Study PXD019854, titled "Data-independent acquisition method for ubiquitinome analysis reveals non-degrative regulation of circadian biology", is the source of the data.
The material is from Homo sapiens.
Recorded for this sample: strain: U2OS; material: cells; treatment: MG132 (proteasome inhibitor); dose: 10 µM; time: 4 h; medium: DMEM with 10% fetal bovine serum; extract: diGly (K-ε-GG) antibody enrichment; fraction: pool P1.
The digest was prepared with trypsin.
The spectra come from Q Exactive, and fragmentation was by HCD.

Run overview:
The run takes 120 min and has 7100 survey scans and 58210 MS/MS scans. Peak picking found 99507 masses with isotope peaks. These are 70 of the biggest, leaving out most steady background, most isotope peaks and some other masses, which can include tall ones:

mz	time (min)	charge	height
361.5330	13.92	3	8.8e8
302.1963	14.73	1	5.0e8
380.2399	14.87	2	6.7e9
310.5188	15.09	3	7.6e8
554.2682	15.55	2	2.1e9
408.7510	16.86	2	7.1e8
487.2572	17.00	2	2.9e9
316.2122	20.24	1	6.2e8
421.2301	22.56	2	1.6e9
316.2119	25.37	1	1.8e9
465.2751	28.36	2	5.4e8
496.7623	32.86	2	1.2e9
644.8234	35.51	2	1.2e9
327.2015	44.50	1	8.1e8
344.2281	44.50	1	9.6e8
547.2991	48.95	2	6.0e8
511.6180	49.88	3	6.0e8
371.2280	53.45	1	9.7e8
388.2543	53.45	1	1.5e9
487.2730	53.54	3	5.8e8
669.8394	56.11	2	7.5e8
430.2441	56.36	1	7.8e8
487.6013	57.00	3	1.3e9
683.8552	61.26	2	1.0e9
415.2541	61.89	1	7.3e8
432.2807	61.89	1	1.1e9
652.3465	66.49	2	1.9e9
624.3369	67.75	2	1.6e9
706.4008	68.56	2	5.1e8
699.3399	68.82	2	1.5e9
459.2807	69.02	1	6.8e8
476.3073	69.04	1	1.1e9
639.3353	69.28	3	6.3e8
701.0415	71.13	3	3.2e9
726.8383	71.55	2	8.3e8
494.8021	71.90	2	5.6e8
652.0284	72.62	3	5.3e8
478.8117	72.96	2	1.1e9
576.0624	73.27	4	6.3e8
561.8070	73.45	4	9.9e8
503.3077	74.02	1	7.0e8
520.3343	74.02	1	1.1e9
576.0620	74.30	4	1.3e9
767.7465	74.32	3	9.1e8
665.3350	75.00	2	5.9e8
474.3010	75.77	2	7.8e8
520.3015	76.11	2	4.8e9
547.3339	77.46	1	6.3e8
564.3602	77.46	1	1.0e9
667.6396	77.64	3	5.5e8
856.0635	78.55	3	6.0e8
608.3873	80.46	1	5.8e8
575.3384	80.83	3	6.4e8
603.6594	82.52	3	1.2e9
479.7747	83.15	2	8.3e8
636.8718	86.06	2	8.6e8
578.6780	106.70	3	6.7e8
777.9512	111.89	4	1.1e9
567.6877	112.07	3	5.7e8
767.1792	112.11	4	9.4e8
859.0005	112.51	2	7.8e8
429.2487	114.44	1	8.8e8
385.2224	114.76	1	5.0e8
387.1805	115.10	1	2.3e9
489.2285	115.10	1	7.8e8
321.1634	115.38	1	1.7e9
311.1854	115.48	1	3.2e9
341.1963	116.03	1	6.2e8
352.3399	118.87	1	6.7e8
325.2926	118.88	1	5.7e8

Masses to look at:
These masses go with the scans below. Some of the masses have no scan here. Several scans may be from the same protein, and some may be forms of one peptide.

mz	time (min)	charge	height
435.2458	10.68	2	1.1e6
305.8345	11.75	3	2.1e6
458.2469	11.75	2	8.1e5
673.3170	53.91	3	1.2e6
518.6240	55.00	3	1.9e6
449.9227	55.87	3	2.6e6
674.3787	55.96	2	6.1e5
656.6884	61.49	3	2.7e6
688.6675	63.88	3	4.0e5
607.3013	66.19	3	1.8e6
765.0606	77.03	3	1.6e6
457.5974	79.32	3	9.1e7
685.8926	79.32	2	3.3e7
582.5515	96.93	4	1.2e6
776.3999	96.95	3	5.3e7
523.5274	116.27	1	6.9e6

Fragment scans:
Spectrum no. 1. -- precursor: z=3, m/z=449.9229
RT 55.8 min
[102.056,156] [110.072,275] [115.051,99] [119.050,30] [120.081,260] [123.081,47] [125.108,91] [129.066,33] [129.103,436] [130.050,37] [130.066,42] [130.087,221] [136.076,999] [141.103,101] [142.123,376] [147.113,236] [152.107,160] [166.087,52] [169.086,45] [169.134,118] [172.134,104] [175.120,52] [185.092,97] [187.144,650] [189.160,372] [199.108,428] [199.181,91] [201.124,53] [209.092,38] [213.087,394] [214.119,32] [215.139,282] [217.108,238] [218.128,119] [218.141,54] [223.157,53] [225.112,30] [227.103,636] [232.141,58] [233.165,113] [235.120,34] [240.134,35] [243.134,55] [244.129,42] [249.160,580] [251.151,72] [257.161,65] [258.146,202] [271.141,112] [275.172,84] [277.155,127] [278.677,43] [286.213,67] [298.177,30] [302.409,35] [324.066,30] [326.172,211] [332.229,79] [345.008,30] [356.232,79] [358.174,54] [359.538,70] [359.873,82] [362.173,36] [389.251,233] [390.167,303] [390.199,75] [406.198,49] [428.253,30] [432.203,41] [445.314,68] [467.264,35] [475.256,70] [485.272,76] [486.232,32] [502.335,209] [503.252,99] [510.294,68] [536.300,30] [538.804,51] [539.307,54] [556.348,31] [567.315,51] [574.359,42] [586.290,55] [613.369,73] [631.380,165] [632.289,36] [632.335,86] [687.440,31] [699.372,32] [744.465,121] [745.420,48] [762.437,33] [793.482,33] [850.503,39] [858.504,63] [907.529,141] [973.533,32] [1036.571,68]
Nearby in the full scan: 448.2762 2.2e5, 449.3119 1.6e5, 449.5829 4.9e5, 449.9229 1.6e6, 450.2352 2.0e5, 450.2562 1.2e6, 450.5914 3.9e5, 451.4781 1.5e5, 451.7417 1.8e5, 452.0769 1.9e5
Explained peaks: y1 +K 147.113, y2 +K(gg) 389.251, y3 +L 502.335, y4 +E 631.380, y5 +L 744.465, y6 +Y 907.529, y7 +E 1036.571, y8(2+) +P 567.315, b2 +LT 215.139, y1-18 129.103, y1-17 130.087, y4-18 613.369, b5-18 586.290, b6-18 699.372, a2 187.144, PEY internal 390.167, EYL internal 406.198, ELK(gg)-18 internal 467.264, ELK(gg) internal 485.272, PEYL internal 503.252, Imm-E 102.056, Imm-Y 136.076
Best candidate: LTPEYLELK(gg)K
Reliability: near certain, 99%
Protein: Erlin-1 (ERLIN1, O75477)

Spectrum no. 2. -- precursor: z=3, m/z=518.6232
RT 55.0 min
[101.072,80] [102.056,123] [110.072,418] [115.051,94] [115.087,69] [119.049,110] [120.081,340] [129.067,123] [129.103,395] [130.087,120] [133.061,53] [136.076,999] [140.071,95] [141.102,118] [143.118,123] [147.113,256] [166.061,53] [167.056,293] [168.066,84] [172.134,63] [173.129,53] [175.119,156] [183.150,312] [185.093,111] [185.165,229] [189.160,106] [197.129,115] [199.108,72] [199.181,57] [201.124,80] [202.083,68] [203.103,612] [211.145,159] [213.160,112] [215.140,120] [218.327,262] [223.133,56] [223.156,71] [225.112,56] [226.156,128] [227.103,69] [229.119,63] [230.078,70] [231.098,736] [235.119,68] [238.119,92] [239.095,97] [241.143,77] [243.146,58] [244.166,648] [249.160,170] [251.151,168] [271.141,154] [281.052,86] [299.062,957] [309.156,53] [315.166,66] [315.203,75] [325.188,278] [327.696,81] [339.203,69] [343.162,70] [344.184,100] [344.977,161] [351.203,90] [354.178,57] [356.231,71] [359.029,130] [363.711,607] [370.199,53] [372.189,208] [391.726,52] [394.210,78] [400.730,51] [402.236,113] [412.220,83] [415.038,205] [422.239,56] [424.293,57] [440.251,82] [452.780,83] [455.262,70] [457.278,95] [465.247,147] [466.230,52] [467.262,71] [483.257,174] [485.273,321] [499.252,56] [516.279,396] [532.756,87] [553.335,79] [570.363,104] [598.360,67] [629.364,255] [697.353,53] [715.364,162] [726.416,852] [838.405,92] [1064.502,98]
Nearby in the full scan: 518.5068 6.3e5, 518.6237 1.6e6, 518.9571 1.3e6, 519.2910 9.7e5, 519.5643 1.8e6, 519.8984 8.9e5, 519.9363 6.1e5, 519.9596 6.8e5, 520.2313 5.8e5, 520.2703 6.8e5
Explained peaks: y1 +K 147.113, y2 +P 244.166, y3 +A 315.203, y4 +S 402.236, y5 +N 516.279, y6 +L 629.364, y7 +P 726.416, y7(2+) 363.711, b2 +TE 231.098, b3 +L 344.184, b5 +K(gg)E 715.364, y1-18 129.103, y1-17 130.087, y2-18 226.156, y5-17 499.252, b5-18 697.353, a2 203.103, LNS internal 315.166, PLN internal 325.188, PLNS internal 412.220, ELK(gg)-18 internal 467.262, PLNSA internal 483.257, ELK(gg) internal 485.273, LK(gg)EI internal 598.360, Imm-E 102.056
Best candidate: TELK(gg)EIPLNSAPK
Reliability: near certain, 99%
Protein: Protein SYS1 homolog (SYS1, Q8N2H4)

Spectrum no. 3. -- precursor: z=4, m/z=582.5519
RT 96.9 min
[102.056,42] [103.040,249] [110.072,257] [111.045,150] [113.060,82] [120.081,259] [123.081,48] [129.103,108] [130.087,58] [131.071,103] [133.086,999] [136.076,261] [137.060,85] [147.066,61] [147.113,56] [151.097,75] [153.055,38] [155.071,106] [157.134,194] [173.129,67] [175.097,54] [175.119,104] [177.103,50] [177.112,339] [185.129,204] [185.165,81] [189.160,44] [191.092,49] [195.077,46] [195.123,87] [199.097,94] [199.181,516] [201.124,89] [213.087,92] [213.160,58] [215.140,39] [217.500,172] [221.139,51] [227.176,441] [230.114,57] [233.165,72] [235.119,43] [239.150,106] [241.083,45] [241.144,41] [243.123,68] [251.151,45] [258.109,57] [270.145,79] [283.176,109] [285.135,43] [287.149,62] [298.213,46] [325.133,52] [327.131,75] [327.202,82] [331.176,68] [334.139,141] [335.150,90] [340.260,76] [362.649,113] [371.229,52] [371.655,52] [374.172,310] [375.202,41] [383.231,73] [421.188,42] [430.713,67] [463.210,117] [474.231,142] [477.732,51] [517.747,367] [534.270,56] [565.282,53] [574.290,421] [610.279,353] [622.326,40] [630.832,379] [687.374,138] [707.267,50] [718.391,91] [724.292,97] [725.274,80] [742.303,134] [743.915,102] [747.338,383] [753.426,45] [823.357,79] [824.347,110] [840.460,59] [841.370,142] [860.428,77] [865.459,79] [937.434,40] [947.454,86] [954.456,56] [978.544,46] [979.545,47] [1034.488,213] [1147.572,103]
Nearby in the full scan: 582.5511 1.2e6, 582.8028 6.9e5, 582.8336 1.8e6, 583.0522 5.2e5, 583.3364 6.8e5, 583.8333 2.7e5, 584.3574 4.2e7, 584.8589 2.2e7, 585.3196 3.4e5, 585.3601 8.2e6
Explained peaks: y1 +R 175.119, y2 +C(cam) 335.150, y3 +Q 463.210, y4 +F 610.279, y5 +H 747.338, y5(2+) 374.172, y6 +I 860.428, y6(2+) 430.713, y7 +S 947.454, y7(2+) 474.231, y8 +S 1034.488, y8(2+) 517.747, y9 +L 1147.572, y9(2+) 574.290, y10(2+) +L 630.832, y11(2+) +L 687.374, y12(2+) +L 743.915, b2 +QE 258.109, b7 742.303, b8 +V 841.370, b9 +L 954.456, y9-18(2+) 565.282, b2-17 241.083, b7-18 724.292, b7-17 725.274, b8-18 823.357, b8-17 824.347, b9-17 937.434, a2 230.114, LS-28 internal 173.129, VL-28 internal 185.165, LL-28 internal 199.181, LS internal 201.124, PD internal 213.087, VL internal 213.160, LL internal 227.176, IH internal 251.151, HF internal 285.135, PDN internal 327.131, LLL internal 340.260, TGVL internal 371.229, Imm-E 102.056, Imm-H 110.072, Imm-F 120.081
Best candidate: QEPDNTGVLLLLSSIHFQC(cam)R
Reliability: near certain, 99%
Protein: UDP-N-acetylglucosamine--peptide N-acetylglucosaminyltransferase 110 kDa subunit (OGT, O15294)

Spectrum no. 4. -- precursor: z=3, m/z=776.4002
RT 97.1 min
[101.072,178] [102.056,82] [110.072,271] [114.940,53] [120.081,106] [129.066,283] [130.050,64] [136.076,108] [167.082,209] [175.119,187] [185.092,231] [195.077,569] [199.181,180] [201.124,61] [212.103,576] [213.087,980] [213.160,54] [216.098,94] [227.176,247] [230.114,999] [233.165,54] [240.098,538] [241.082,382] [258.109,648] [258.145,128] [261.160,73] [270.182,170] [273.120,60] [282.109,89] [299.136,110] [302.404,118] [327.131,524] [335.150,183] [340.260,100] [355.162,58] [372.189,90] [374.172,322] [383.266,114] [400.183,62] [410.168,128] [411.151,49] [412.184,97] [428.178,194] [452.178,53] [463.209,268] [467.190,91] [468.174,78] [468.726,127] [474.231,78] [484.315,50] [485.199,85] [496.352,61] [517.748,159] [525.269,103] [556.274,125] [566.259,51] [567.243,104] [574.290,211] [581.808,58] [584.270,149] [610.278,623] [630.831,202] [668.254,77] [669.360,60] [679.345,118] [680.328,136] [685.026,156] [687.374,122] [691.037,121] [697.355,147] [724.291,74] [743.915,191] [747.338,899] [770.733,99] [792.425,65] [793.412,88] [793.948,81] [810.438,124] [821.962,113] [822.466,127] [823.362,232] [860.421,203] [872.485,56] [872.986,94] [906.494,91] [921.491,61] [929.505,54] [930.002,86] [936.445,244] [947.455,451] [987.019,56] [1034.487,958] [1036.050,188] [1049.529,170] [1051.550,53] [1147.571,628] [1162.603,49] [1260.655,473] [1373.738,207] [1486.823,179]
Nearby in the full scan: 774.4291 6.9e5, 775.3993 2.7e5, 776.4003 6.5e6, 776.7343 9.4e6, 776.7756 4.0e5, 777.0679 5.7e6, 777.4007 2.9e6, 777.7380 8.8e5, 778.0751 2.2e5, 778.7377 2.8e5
Same neutral mass as scan 3, at another charge and at about the same time. The peaks in common include scan 3's y7(2+), y8, y8(2+), y9, y9(2+), y10(2+), y11(2+) and y12(2+).
Explained peaks: y1 +R 175.119, y2 +C(cam) 335.150, y3 +Q 463.209, y4 +F 610.278, y5 +H 747.338, y5(2+) 374.172, y6 +I 860.421, y7 +S 947.455, y7(2+) 474.231, y8 +S 1034.487, y8(2+) 517.748, y9 +L 1147.571, y9(2+) 574.290, y10 +L 1260.655, y10(2+) 630.831, y11 +L 1373.738, y11(2+) 687.374, y12 +L 1486.823, y12(2+) 743.915, y14(2+) +GV 821.962, y15(2+) +T 872.485, y16(2+) +N 929.505, y17(2+) +D 987.019, b2 +QE 258.109, b3 +P 355.162, b2-18 240.098, b2-17 241.082, b4-18 452.178, b6-17 668.254, b7-18 724.291, b8-18 823.362, b9-18 936.445, b10-18 1049.529, a1 101.072, a2 230.114, parent-17(3+) 770.733, PD-28 internal 185.092, LL-28 internal 199.181, LS internal 201.124, PD internal 213.087, VL internal 213.160, NT internal 216.098, LL internal 227.176, TGV internal 258.145, GVL internal 270.182, NTG internal 273.120, PDN internal 327.131, LLL internal 340.260, NTGV internal 372.189, GVLL internal 383.266, PDNT internal 428.178, PDNTG internal 485.199, PDNTGV internal 584.270, Imm-E 102.056, Imm-H 110.072, Imm-F 120.081, y14(2+) M+1 822.466, y15(2+) M+1 872.986, y16(2+) M+1 930.002
Best candidate: QEPDNTGVLLLLSSIHFQC(cam)R
Reliability: near certain, 99%
Protein: UDP-N-acetylglucosamine--peptide N-acetylglucosaminyltransferase 110 kDa subunit (OGT, O15294)

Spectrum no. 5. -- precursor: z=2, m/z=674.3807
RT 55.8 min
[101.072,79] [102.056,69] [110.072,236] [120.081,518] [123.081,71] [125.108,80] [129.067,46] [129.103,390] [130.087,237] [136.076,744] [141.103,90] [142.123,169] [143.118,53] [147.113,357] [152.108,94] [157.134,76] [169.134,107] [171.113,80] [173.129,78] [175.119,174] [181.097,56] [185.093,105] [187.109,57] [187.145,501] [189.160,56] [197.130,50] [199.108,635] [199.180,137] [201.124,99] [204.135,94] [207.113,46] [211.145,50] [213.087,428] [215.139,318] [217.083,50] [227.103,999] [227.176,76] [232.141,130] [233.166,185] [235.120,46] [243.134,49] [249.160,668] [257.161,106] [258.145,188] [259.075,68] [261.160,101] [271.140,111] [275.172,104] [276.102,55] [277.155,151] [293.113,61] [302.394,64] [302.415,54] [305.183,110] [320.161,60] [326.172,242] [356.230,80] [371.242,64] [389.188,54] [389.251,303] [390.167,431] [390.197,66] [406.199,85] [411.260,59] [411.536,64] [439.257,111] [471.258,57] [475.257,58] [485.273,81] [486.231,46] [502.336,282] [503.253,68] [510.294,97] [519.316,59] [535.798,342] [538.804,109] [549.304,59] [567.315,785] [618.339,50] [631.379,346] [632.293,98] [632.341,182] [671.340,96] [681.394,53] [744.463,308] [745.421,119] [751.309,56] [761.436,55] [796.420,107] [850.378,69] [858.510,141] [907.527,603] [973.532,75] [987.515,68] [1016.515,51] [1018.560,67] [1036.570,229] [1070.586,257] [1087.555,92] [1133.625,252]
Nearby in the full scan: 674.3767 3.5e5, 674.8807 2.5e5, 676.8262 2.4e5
The same neutral mass as scan 1, at another charge and at about the same time. Shared peaks include scan 1's y1, y2, y3, y4, y5, y6, y7 and y8(2+).
Explained peaks: y1 +K 147.113, y2 +K(gg) 389.251, y3 +L 502.336, y4 +E 631.379, y5 +L 744.463, y6 +Y 907.527, y7 +E 1036.570, y8 +P 1133.625, y8(2+) 567.315, b2 +LT 215.139, y1-18 129.103, y1-17 130.087, y2-18 371.242, y7-18 1018.560, b2-18 197.130, a2 187.145, PEY internal 390.167, EYL internal 406.199, ELK(gg) internal 485.273, PEYL internal 503.253, PEYLE internal 632.293, Imm-E 102.056, Imm-Y 136.076
Best candidate: LTPEYLELK(gg)K
Reliability: near certain, 99%
Protein: Erlin-1 (ERLIN1, O75477)

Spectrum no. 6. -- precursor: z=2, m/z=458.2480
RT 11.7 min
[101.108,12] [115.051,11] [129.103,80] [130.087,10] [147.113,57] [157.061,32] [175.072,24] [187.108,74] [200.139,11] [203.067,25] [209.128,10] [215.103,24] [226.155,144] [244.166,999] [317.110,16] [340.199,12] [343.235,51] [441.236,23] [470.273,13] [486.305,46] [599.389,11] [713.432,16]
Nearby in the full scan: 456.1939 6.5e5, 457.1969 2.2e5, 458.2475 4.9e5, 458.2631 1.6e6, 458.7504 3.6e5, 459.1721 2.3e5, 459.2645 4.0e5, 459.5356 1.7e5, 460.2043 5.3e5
Explained peaks: y1 +K 147.113, y2 +P 244.166, y3 +K(gg) 486.305, y4 +I 599.389, y5 +N 713.432, b2 +SD 203.067, b3 +N 317.110, y1-18 129.103, y1-17 130.087, y2-18 226.155, a2 175.072, K(gg)P internal 340.199, NIK(gg) internal 470.273, Imm-K 101.108
Best candidate: SDNIK(gg)PK
Reliability: near certain, 99%
Protein: Survival motor neuron protein (SMN1, Q16637)

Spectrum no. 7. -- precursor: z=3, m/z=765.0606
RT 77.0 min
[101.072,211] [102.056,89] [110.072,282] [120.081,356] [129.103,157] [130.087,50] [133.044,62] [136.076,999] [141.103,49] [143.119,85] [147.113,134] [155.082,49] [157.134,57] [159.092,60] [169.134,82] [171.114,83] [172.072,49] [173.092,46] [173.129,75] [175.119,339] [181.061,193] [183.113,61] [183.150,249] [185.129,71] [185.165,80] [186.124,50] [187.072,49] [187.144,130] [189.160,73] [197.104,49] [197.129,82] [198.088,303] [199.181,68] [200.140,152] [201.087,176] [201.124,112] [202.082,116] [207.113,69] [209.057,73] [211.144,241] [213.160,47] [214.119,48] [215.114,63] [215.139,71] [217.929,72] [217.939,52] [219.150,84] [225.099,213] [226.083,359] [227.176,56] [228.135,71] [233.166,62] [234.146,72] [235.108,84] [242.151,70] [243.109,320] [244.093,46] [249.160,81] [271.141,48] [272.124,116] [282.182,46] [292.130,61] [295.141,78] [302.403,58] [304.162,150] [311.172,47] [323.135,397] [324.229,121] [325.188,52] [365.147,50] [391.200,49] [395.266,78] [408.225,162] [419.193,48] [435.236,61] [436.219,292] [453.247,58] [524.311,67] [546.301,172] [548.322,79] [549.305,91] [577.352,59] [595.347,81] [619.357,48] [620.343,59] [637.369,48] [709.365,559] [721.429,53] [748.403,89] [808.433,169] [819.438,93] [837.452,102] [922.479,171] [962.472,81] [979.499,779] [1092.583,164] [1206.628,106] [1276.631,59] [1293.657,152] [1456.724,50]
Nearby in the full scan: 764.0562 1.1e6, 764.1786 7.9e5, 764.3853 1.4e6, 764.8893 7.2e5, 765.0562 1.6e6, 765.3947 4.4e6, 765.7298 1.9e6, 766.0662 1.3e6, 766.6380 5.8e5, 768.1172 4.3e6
Explained peaks: y1 +R 175.119, y2 +E 304.162, y3 +K(gg) 546.301, y4 +Y 709.365, y5 +V 808.433, y6 +N 922.479, y7 +G 979.499, y8 +L 1092.583, y9 +N 1206.628, y10 +S 1293.657, y11 +Y 1456.724, b2 +QN 243.109, b4 +PL 453.247, b6 +LA 637.369, b8 +EA 837.452, y7-17 962.472, y10-17 1276.631, b2-18 225.099, b2-17 226.083, b3-17 323.135, b4-18 435.236, b4-17 436.219, b5-18 548.322, b5-17 549.305, b6-18 619.357, b6-17 620.343, b7-18 748.403, b8-18 819.438, a1 101.072, a2 215.114, LG-28 internal 143.119, LA-28 internal 157.134, LG internal 171.114, GN internal 172.072, AE-28 internal 173.092, PL-28 internal 183.150, LA internal 185.129, NV-28 internal 186.124, LL-28 internal 199.181, NL-28 internal 200.140, AE internal 201.087, SN internal 202.082, AY-28 internal 207.113, PL internal 211.144, NV internal 214.119, LL internal 227.176, NL internal 228.135, AY internal 235.108, GNV internal 271.141, AEA internal 272.124, PLL internal 324.229, NPL internal 325.188, YSN internal 365.147, PLLA internal 395.266, PLLAE internal 524.311, PLLAEA internal 595.347, Imm-E 102.056, Imm-Y 136.076
Best candidate: QNPLLAEAYSNLGNVYK(gg)ER
Reliability: near certain, 99%
Protein: UDP-N-acetylglucosamine--peptide N-acetylglucosaminyltransferase 110 kDa subunit (OGT, O15294)

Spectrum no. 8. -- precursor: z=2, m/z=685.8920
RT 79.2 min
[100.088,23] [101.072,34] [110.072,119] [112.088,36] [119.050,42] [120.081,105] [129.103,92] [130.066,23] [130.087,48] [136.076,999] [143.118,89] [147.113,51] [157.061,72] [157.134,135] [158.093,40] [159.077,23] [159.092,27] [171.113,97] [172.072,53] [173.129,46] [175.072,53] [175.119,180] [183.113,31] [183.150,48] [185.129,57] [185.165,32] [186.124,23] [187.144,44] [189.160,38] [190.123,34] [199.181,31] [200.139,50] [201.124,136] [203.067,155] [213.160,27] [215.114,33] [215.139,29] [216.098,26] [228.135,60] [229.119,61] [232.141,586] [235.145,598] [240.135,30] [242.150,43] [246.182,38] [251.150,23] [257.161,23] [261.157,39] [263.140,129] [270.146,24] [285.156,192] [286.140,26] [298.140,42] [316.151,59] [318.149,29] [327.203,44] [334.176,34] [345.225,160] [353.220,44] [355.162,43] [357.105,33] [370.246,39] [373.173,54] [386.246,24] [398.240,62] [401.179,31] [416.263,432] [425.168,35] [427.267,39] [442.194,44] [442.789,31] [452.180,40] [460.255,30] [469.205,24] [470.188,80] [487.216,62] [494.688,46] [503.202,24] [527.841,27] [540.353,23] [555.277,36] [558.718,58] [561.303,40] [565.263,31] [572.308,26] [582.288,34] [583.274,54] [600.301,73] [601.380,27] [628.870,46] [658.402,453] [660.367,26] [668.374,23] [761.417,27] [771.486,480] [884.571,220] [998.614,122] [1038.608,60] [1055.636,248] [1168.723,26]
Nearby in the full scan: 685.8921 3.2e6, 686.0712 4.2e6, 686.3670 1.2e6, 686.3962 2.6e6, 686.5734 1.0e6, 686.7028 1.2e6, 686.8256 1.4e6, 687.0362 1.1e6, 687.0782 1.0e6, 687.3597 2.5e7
Explained peaks: y1 +R 175.119, y2 +G 232.141, y3 +L 345.225, y4 +A 416.263, y5 +K(gg) 658.402, y6 +L 771.486, y6(2+) 386.246, y7 +L 884.571, y7(2+) 442.789, y8 +N 998.614, y9 +G 1055.636, y10 +L 1168.723, b2 +SD 203.067, b3 +L 316.151, b4 +G 373.173, b5 +N 487.216, b6 +L 600.301, y1-17 158.093, y2-17 215.114, y9-17 1038.608, b3-18 298.140, b4-18 355.162, b5-18 469.205, b5-17 470.188, b6-18 582.288, b6-17 583.274, a2 175.072, a6 572.308, LG-28 internal 143.118, AL-28 internal 157.134, LG internal 171.113, GN internal 172.072, AL internal 185.129, NL-28 internal 200.139, DL-28 internal 201.124, NL internal 228.135, DL internal 229.119, ALG internal 242.150, LGN internal 285.156, DLG internal 286.140, LGNL internal 398.240, LK(gg)A internal 427.267, LLK(gg)A internal 540.353, Imm-R-17 112.088
Best candidate: SDLGNLLK(gg)ALGR
Reliability: near certain, 99%
Protein: UDP-N-acetylglucosamine--peptide N-acetylglucosaminyltransferase 110 kDa subunit (OGT, O15294)

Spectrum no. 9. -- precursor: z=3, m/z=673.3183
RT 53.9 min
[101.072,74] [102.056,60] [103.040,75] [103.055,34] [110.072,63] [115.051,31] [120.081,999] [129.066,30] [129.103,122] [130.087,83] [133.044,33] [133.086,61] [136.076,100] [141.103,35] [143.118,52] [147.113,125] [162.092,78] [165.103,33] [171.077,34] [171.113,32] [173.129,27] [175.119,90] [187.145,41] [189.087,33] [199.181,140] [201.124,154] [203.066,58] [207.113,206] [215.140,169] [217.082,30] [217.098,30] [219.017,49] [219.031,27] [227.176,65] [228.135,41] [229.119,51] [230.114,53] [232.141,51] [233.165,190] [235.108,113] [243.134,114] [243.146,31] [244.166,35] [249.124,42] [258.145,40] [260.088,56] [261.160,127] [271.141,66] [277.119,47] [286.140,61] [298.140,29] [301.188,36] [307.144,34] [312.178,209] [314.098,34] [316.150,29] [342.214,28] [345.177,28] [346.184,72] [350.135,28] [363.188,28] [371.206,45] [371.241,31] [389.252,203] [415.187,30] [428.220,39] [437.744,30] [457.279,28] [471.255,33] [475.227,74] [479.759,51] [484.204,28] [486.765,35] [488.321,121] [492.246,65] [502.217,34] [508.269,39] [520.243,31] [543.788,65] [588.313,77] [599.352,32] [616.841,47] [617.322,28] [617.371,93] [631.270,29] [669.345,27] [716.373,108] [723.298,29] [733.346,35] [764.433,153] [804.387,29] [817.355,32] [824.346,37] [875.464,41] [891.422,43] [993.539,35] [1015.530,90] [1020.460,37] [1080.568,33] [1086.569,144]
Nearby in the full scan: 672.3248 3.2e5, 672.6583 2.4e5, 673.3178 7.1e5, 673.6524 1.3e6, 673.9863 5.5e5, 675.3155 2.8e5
Explained peaks: y1 +K 147.113, y2 +K(gg) 389.252, y3 +V 488.321, y5 +FE 764.433, y7 +TQ 993.539, y8 +S 1080.568, b2 +FS 235.108, b3 +D 350.135, b5 +GL 520.243, y1-18 129.103, y1-17 130.087, y2-18 371.241, y4-18 599.352, y6-17 875.464, y6-18(2+) 437.744, b2-18 217.098, b6-18 631.270, a2 207.113, a5 492.246, SDG internal 260.088, DGL internal 286.140, EVK(gg) internal 471.255, Imm-Q 101.072, Imm-E 102.056, Imm-F 120.081
Best candidate: FSDGLESN(deam)SSTQFEVK(gg)K
Reliability: very likely, 85%
Protein: Complement C4-A (C4A, P0C0L4) (or a close relative)

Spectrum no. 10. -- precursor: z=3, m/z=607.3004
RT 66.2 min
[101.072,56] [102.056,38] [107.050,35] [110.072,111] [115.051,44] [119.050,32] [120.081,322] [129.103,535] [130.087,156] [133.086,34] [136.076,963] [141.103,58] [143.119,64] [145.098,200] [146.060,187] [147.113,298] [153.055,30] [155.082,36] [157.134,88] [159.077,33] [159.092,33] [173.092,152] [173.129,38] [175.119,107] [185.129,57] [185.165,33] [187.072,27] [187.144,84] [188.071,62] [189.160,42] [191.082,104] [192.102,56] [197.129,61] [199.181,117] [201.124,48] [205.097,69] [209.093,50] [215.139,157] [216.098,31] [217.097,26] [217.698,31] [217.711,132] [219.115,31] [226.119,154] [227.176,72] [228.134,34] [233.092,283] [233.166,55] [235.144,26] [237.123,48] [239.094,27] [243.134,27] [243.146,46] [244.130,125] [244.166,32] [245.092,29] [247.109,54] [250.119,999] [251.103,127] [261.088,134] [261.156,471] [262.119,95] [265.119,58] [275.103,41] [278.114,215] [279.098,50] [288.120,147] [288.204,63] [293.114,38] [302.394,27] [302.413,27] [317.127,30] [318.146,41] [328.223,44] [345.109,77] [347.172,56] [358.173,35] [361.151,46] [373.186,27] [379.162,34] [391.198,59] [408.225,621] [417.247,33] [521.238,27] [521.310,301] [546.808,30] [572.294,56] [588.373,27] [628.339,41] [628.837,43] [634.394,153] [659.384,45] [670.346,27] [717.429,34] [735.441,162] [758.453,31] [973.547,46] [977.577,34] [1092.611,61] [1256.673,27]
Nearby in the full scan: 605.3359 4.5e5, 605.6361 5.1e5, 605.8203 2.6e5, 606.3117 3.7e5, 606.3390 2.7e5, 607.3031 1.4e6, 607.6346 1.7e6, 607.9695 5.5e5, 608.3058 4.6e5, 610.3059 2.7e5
Explained peaks: y1 +K 147.113, y2 +N 261.156, y3 +F 408.225, y4 +I 521.310, y5 +L 634.394, y6 +T 735.441, y7 +K(gg) 977.577, y8 +D 1092.611, y8(2+) 546.808, y9(2+) +Y 628.339, b2 +NY 278.114, b3 +T 379.162, y1-18 129.103, y1-17 130.087, y2-18 243.146, y2-17 244.130, y3-17 391.198, y6-18 717.429, b2-17 261.088, b3-18 361.151, a2 250.119, TA-28 internal 145.098, TA-18 internal 155.082, AD-28 internal 159.077, TA internal 173.092, AD internal 187.072, TL-28 internal 187.144, TL-18 internal 197.129, LI-28 internal 199.181, TL internal 215.139, LI internal 227.176, YT-28 internal 237.123, YT-18 internal 247.109, DY-28 internal 251.103, FN internal 262.119, YT internal 265.119, DY internal 279.098, TAD internal 288.120, TLI internal 328.223, DK(gg) internal 358.173, YDK(gg) internal 521.238, Imm-F 120.081, Imm-Y 136.076, y9(2+) M+1 628.837
Best candidate: NYTADYDK(gg)TLIFNK
Reliability: near certain, 99%
Protein: Erlin-1 (ERLIN1, O75477)

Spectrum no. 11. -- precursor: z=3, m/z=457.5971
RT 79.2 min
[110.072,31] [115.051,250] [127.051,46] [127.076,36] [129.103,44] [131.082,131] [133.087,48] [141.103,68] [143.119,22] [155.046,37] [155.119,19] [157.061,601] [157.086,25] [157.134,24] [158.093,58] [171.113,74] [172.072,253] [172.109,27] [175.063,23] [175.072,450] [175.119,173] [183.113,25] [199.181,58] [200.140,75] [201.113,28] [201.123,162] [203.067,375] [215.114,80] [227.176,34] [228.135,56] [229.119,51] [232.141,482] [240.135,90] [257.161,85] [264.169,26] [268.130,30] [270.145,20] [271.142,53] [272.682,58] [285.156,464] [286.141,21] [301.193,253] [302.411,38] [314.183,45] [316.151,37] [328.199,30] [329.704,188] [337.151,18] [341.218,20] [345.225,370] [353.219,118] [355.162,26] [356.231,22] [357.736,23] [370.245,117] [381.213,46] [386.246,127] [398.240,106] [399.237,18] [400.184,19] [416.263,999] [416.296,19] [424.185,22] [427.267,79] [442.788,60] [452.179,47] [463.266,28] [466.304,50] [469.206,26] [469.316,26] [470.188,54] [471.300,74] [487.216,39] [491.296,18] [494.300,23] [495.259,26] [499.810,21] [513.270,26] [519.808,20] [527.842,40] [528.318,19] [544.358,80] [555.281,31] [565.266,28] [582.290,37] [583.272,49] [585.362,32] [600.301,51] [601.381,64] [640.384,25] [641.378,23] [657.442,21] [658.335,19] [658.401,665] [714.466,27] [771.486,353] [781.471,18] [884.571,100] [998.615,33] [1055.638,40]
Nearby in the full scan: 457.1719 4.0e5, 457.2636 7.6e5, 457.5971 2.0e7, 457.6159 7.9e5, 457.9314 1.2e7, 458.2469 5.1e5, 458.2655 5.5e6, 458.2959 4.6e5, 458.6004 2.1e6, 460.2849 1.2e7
Same neutral mass as scan 8, in a different charge state and at about the same time. The peaks in common include that scan's y4, y5, y6, y6(2+), y7, y7(2+), y8 and y9.
Explained peaks: y1 +R 175.119, y2 +G 232.141, y3 +L 345.225, y4 +A 416.263, y5 +K(gg) 658.401, y5(2+) 329.704, y6 +L 771.486, y6(2+) 386.246, y7 +L 884.571, y7(2+) 442.788, y8 +N 998.615, y8(2+) 499.810, y9 +G 1055.638, y9(2+) 528.318, b2 +SD 203.067, b3 +L 316.151, b5 +GN 487.216, b6 +L 600.301, y1-17 158.093, y2-17 215.114, y3-17 328.199, y4-17 399.237, y5-17 641.378, y8-17(2+) 491.296, y9-17(2+) 519.808, b4-18 355.162, b5-18 469.206, b5-17 470.188, b6-18 582.290, b6-17 583.272, a2 175.072, LG-28 internal 143.119, LG internal 171.113, GN internal 172.072, LL-28 internal 199.181, NL-28 internal 200.140, DL-28 internal 201.123, LL internal 227.176, NL internal 228.135, DL internal 229.119, LGN internal 285.156, DLG internal 286.141, K(gg)A internal 314.183, NLL internal 341.218, LK(gg) internal 356.231, LGNL internal 398.240, DLGN internal 400.184, LK(gg)A internal 427.267, LLK(gg) internal 469.316
Best candidate: SDLGNLLK(gg)ALGR
Reliability: near certain, 99%
Protein: UDP-N-acetylglucosamine--peptide N-acetylglucosaminyltransferase 110 kDa subunit (OGT, O15294)

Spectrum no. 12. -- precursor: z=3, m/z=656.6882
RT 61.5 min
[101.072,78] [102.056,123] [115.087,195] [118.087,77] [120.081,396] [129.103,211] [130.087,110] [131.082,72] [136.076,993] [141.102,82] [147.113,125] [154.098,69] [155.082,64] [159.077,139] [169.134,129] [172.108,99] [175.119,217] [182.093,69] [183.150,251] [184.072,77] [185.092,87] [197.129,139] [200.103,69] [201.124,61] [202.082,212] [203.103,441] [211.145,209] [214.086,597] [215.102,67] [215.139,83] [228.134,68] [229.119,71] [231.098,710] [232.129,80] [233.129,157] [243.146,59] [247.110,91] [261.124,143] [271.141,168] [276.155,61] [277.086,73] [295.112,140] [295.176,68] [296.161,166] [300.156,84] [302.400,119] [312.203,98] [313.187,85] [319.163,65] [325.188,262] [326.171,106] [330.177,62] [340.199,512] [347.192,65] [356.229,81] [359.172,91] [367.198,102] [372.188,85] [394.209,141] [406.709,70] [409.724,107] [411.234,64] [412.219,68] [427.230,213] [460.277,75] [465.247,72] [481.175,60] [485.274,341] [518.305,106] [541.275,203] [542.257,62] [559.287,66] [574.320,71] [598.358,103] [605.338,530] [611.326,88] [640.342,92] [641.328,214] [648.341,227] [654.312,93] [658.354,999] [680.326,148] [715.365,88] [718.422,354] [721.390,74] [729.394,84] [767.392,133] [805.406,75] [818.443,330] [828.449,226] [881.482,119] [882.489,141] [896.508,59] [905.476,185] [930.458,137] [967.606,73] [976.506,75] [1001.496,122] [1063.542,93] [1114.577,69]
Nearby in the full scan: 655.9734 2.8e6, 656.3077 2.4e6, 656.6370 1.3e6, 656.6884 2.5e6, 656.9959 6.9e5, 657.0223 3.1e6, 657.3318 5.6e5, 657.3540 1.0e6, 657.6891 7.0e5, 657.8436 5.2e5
Against scan 2, the neutral mass is about 414.20 Da heavier. Shared peaks include that scan's b2 and b5. Shifted by that mass: scan 2's y2 to 658.354 (y5 here), y3 to 729.394 (y6 here).
Explained peaks: y1 +V 118.087, y2 +N 232.129, y3 +S 319.163, y5 +PK(gg) 658.354, y6 +A 729.394, b2 +TE 231.098, b5 +LK(gg)E 715.365, b6 +I 828.449, y2-17 215.102, y5-18 640.342, y5-17 641.328, b3-18 326.171, b10-18(2+) 611.326, a2 203.103, PLN internal 325.188, APK(gg) internal 411.234, PLNS internal 412.219, PK(gg)S internal 427.230, ELK(gg) internal 485.274, PK(gg)SN internal 541.275, LK(gg)EI internal 598.358, Imm-E 102.056
Best candidate: TELK(gg)EIPLNSAPK(gg)SNV
Reliability: very likely, 90%
Protein: Protein SYS1 homolog (SYS1, Q8N2H4)

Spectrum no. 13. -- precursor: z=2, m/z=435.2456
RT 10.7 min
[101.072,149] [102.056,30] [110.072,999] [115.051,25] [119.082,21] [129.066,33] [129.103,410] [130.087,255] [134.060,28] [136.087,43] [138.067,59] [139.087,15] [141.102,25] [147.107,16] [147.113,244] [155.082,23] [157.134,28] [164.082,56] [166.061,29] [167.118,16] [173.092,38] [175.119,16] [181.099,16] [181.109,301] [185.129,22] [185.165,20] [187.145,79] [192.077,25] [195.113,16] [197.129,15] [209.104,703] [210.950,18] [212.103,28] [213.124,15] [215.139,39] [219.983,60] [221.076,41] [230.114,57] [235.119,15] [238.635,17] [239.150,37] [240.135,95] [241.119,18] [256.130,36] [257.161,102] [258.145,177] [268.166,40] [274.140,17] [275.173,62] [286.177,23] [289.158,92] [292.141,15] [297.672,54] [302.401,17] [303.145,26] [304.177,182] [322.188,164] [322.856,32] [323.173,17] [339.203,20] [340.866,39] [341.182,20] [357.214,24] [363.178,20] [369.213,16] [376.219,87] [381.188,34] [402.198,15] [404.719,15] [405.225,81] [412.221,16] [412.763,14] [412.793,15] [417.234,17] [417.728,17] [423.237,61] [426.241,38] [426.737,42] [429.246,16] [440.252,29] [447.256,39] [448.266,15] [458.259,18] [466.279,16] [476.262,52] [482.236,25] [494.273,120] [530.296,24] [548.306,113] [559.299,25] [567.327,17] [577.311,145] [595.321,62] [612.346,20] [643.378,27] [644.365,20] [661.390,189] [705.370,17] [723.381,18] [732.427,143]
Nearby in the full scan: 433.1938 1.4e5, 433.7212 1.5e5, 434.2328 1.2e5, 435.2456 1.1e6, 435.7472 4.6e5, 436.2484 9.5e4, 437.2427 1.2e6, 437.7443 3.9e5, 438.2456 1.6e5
Explained peaks: y1 +K 147.113, y2 +Q 275.173, y6 732.427, b3 +HKD 381.188, b4 +T 482.236, b5 +I 595.321, b6 +Q 723.381, y1-18 129.103, y1-17 130.087, y2-18 257.161, y2-17 258.145, b3-18 363.178, b5-18 577.311, b5-18(2+) 289.158, b6-18 705.370, a5 567.327, parent-18(2+) 426.241, parent-17(2+) 426.737, KDTI internal 458.259, Imm-Q 101.072, Imm-H 110.072
Best candidate: HKDTIQK
Reliability: very likely, 95%
Protein: Cilia- and flagella-associated protein 337 (CFAP337, Q8IV35)

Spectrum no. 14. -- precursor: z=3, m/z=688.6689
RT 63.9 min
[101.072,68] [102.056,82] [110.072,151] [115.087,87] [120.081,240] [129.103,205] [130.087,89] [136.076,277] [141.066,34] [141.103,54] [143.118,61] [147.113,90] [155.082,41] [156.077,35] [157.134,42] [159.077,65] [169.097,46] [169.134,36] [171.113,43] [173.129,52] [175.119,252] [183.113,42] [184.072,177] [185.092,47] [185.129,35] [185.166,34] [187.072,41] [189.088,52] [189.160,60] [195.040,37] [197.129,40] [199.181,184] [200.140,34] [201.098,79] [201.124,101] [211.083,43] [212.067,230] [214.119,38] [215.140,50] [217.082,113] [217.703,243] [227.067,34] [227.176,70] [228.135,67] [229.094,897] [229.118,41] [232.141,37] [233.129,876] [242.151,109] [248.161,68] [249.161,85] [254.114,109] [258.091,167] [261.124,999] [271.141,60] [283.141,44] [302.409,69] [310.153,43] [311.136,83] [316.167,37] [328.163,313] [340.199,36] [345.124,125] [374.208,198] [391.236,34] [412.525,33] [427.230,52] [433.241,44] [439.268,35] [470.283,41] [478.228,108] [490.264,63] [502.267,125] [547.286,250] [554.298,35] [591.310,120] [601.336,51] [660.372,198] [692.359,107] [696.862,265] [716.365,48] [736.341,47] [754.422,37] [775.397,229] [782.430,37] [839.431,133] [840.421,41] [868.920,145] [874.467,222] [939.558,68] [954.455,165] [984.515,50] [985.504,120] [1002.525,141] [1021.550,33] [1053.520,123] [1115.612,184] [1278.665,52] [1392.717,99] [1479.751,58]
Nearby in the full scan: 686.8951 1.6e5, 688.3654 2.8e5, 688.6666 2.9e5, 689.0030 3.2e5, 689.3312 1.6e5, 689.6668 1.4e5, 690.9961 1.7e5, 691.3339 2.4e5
Explained peaks: y1 +R 175.119, y4 +SSE 478.228, y5 +L 591.310, y6 +T 692.359, y7 +F 839.431, y8 +D 954.455, y9 +V 1053.520, y11 +PK(gg) 1392.717, y11(2+) 696.862, y12 +S 1479.751, y14(2+) +PC(cam) 868.920, b2 +NN 229.094, b3 +V 328.163, b2-18 211.083, b2-17 212.067, b3-18 310.153, b3-17 311.136, a2 201.098, PC(cam)S internal 345.124, SPK(gg) internal 427.230, PK(gg)V internal 439.268, PK(gg)VD internal 554.298, Imm-E 102.056, Imm-F 120.081
Best candidate: NNVPC(cam)SPK(gg)VDFTLSSER
Reliability: near certain, 99%
Protein: Complement C4-A (C4A, P0C0L4) (or a close relative)

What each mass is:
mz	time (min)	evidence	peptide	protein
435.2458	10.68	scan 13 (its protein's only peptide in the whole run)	HKDTIQK	CFAP337 (rests on one peptide)
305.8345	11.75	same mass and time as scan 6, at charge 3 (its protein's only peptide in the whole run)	SDNIK(gg)PK	SMN1 (rests on one peptide)
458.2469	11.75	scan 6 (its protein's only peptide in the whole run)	SDNIK(gg)PK	SMN1 (rests on one peptide)
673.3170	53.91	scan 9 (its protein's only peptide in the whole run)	FSDGLESN(deam)SSTQFEVK(gg)K	C4A (or a close relative) (rests on one peptide)
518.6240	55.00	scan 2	TELK(gg)EIPLNSAPK	SYS1
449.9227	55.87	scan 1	LTPEYLELK(gg)K	ERLIN1
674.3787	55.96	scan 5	LTPEYLELK(gg)K	ERLIN1
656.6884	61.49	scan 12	TELK(gg)EIPLNSAPK(gg)SNV	SYS1
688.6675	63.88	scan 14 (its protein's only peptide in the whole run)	NNVPC(cam)SPK(gg)VDFTLSSER	C4A (or a close relative) (rests on one peptide)
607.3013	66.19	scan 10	NYTADYDK(gg)TLIFNK	ERLIN1
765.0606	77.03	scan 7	QNPLLAEAYSNLGNVYK(gg)ER	OGT
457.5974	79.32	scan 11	SDLGNLLK(gg)ALGR	OGT
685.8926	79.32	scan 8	SDLGNLLK(gg)ALGR	OGT
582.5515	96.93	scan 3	QEPDNTGVLLLLSSIHFQC(cam)R	OGT
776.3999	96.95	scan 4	QEPDNTGVLLLLSSIHFQC(cam)R	OGT
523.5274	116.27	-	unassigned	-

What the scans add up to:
- Scans 1, 5 and 10: 2 peptides of Erlin-1 (ERLIN1, O75477). These scans cover residues 108-121 and 278-287 of its 348 residues.
- Scans 2 and 12: 2 peptides of Protein SYS1 homolog (SYS1, Q8N2H4). These scans cover residues 141-156 of its 156 residues.
- Scans 3, 4, 7, 8 and 11: 3 peptides of UDP-N-acetylglucosamine--peptide N-acetylglucosaminyltransferase 110 kDa subunit (OGT, O15294). These scans cover residues 50-69, 84-102 and 161-172 of its 1046 residues.
- Scans 9 and 14: 2 peptides of Complement C4-A (C4A, P0C0L4). These scans cover residues 64-80 and 219-235 of its 1744 residues. Each could also come from a close relative.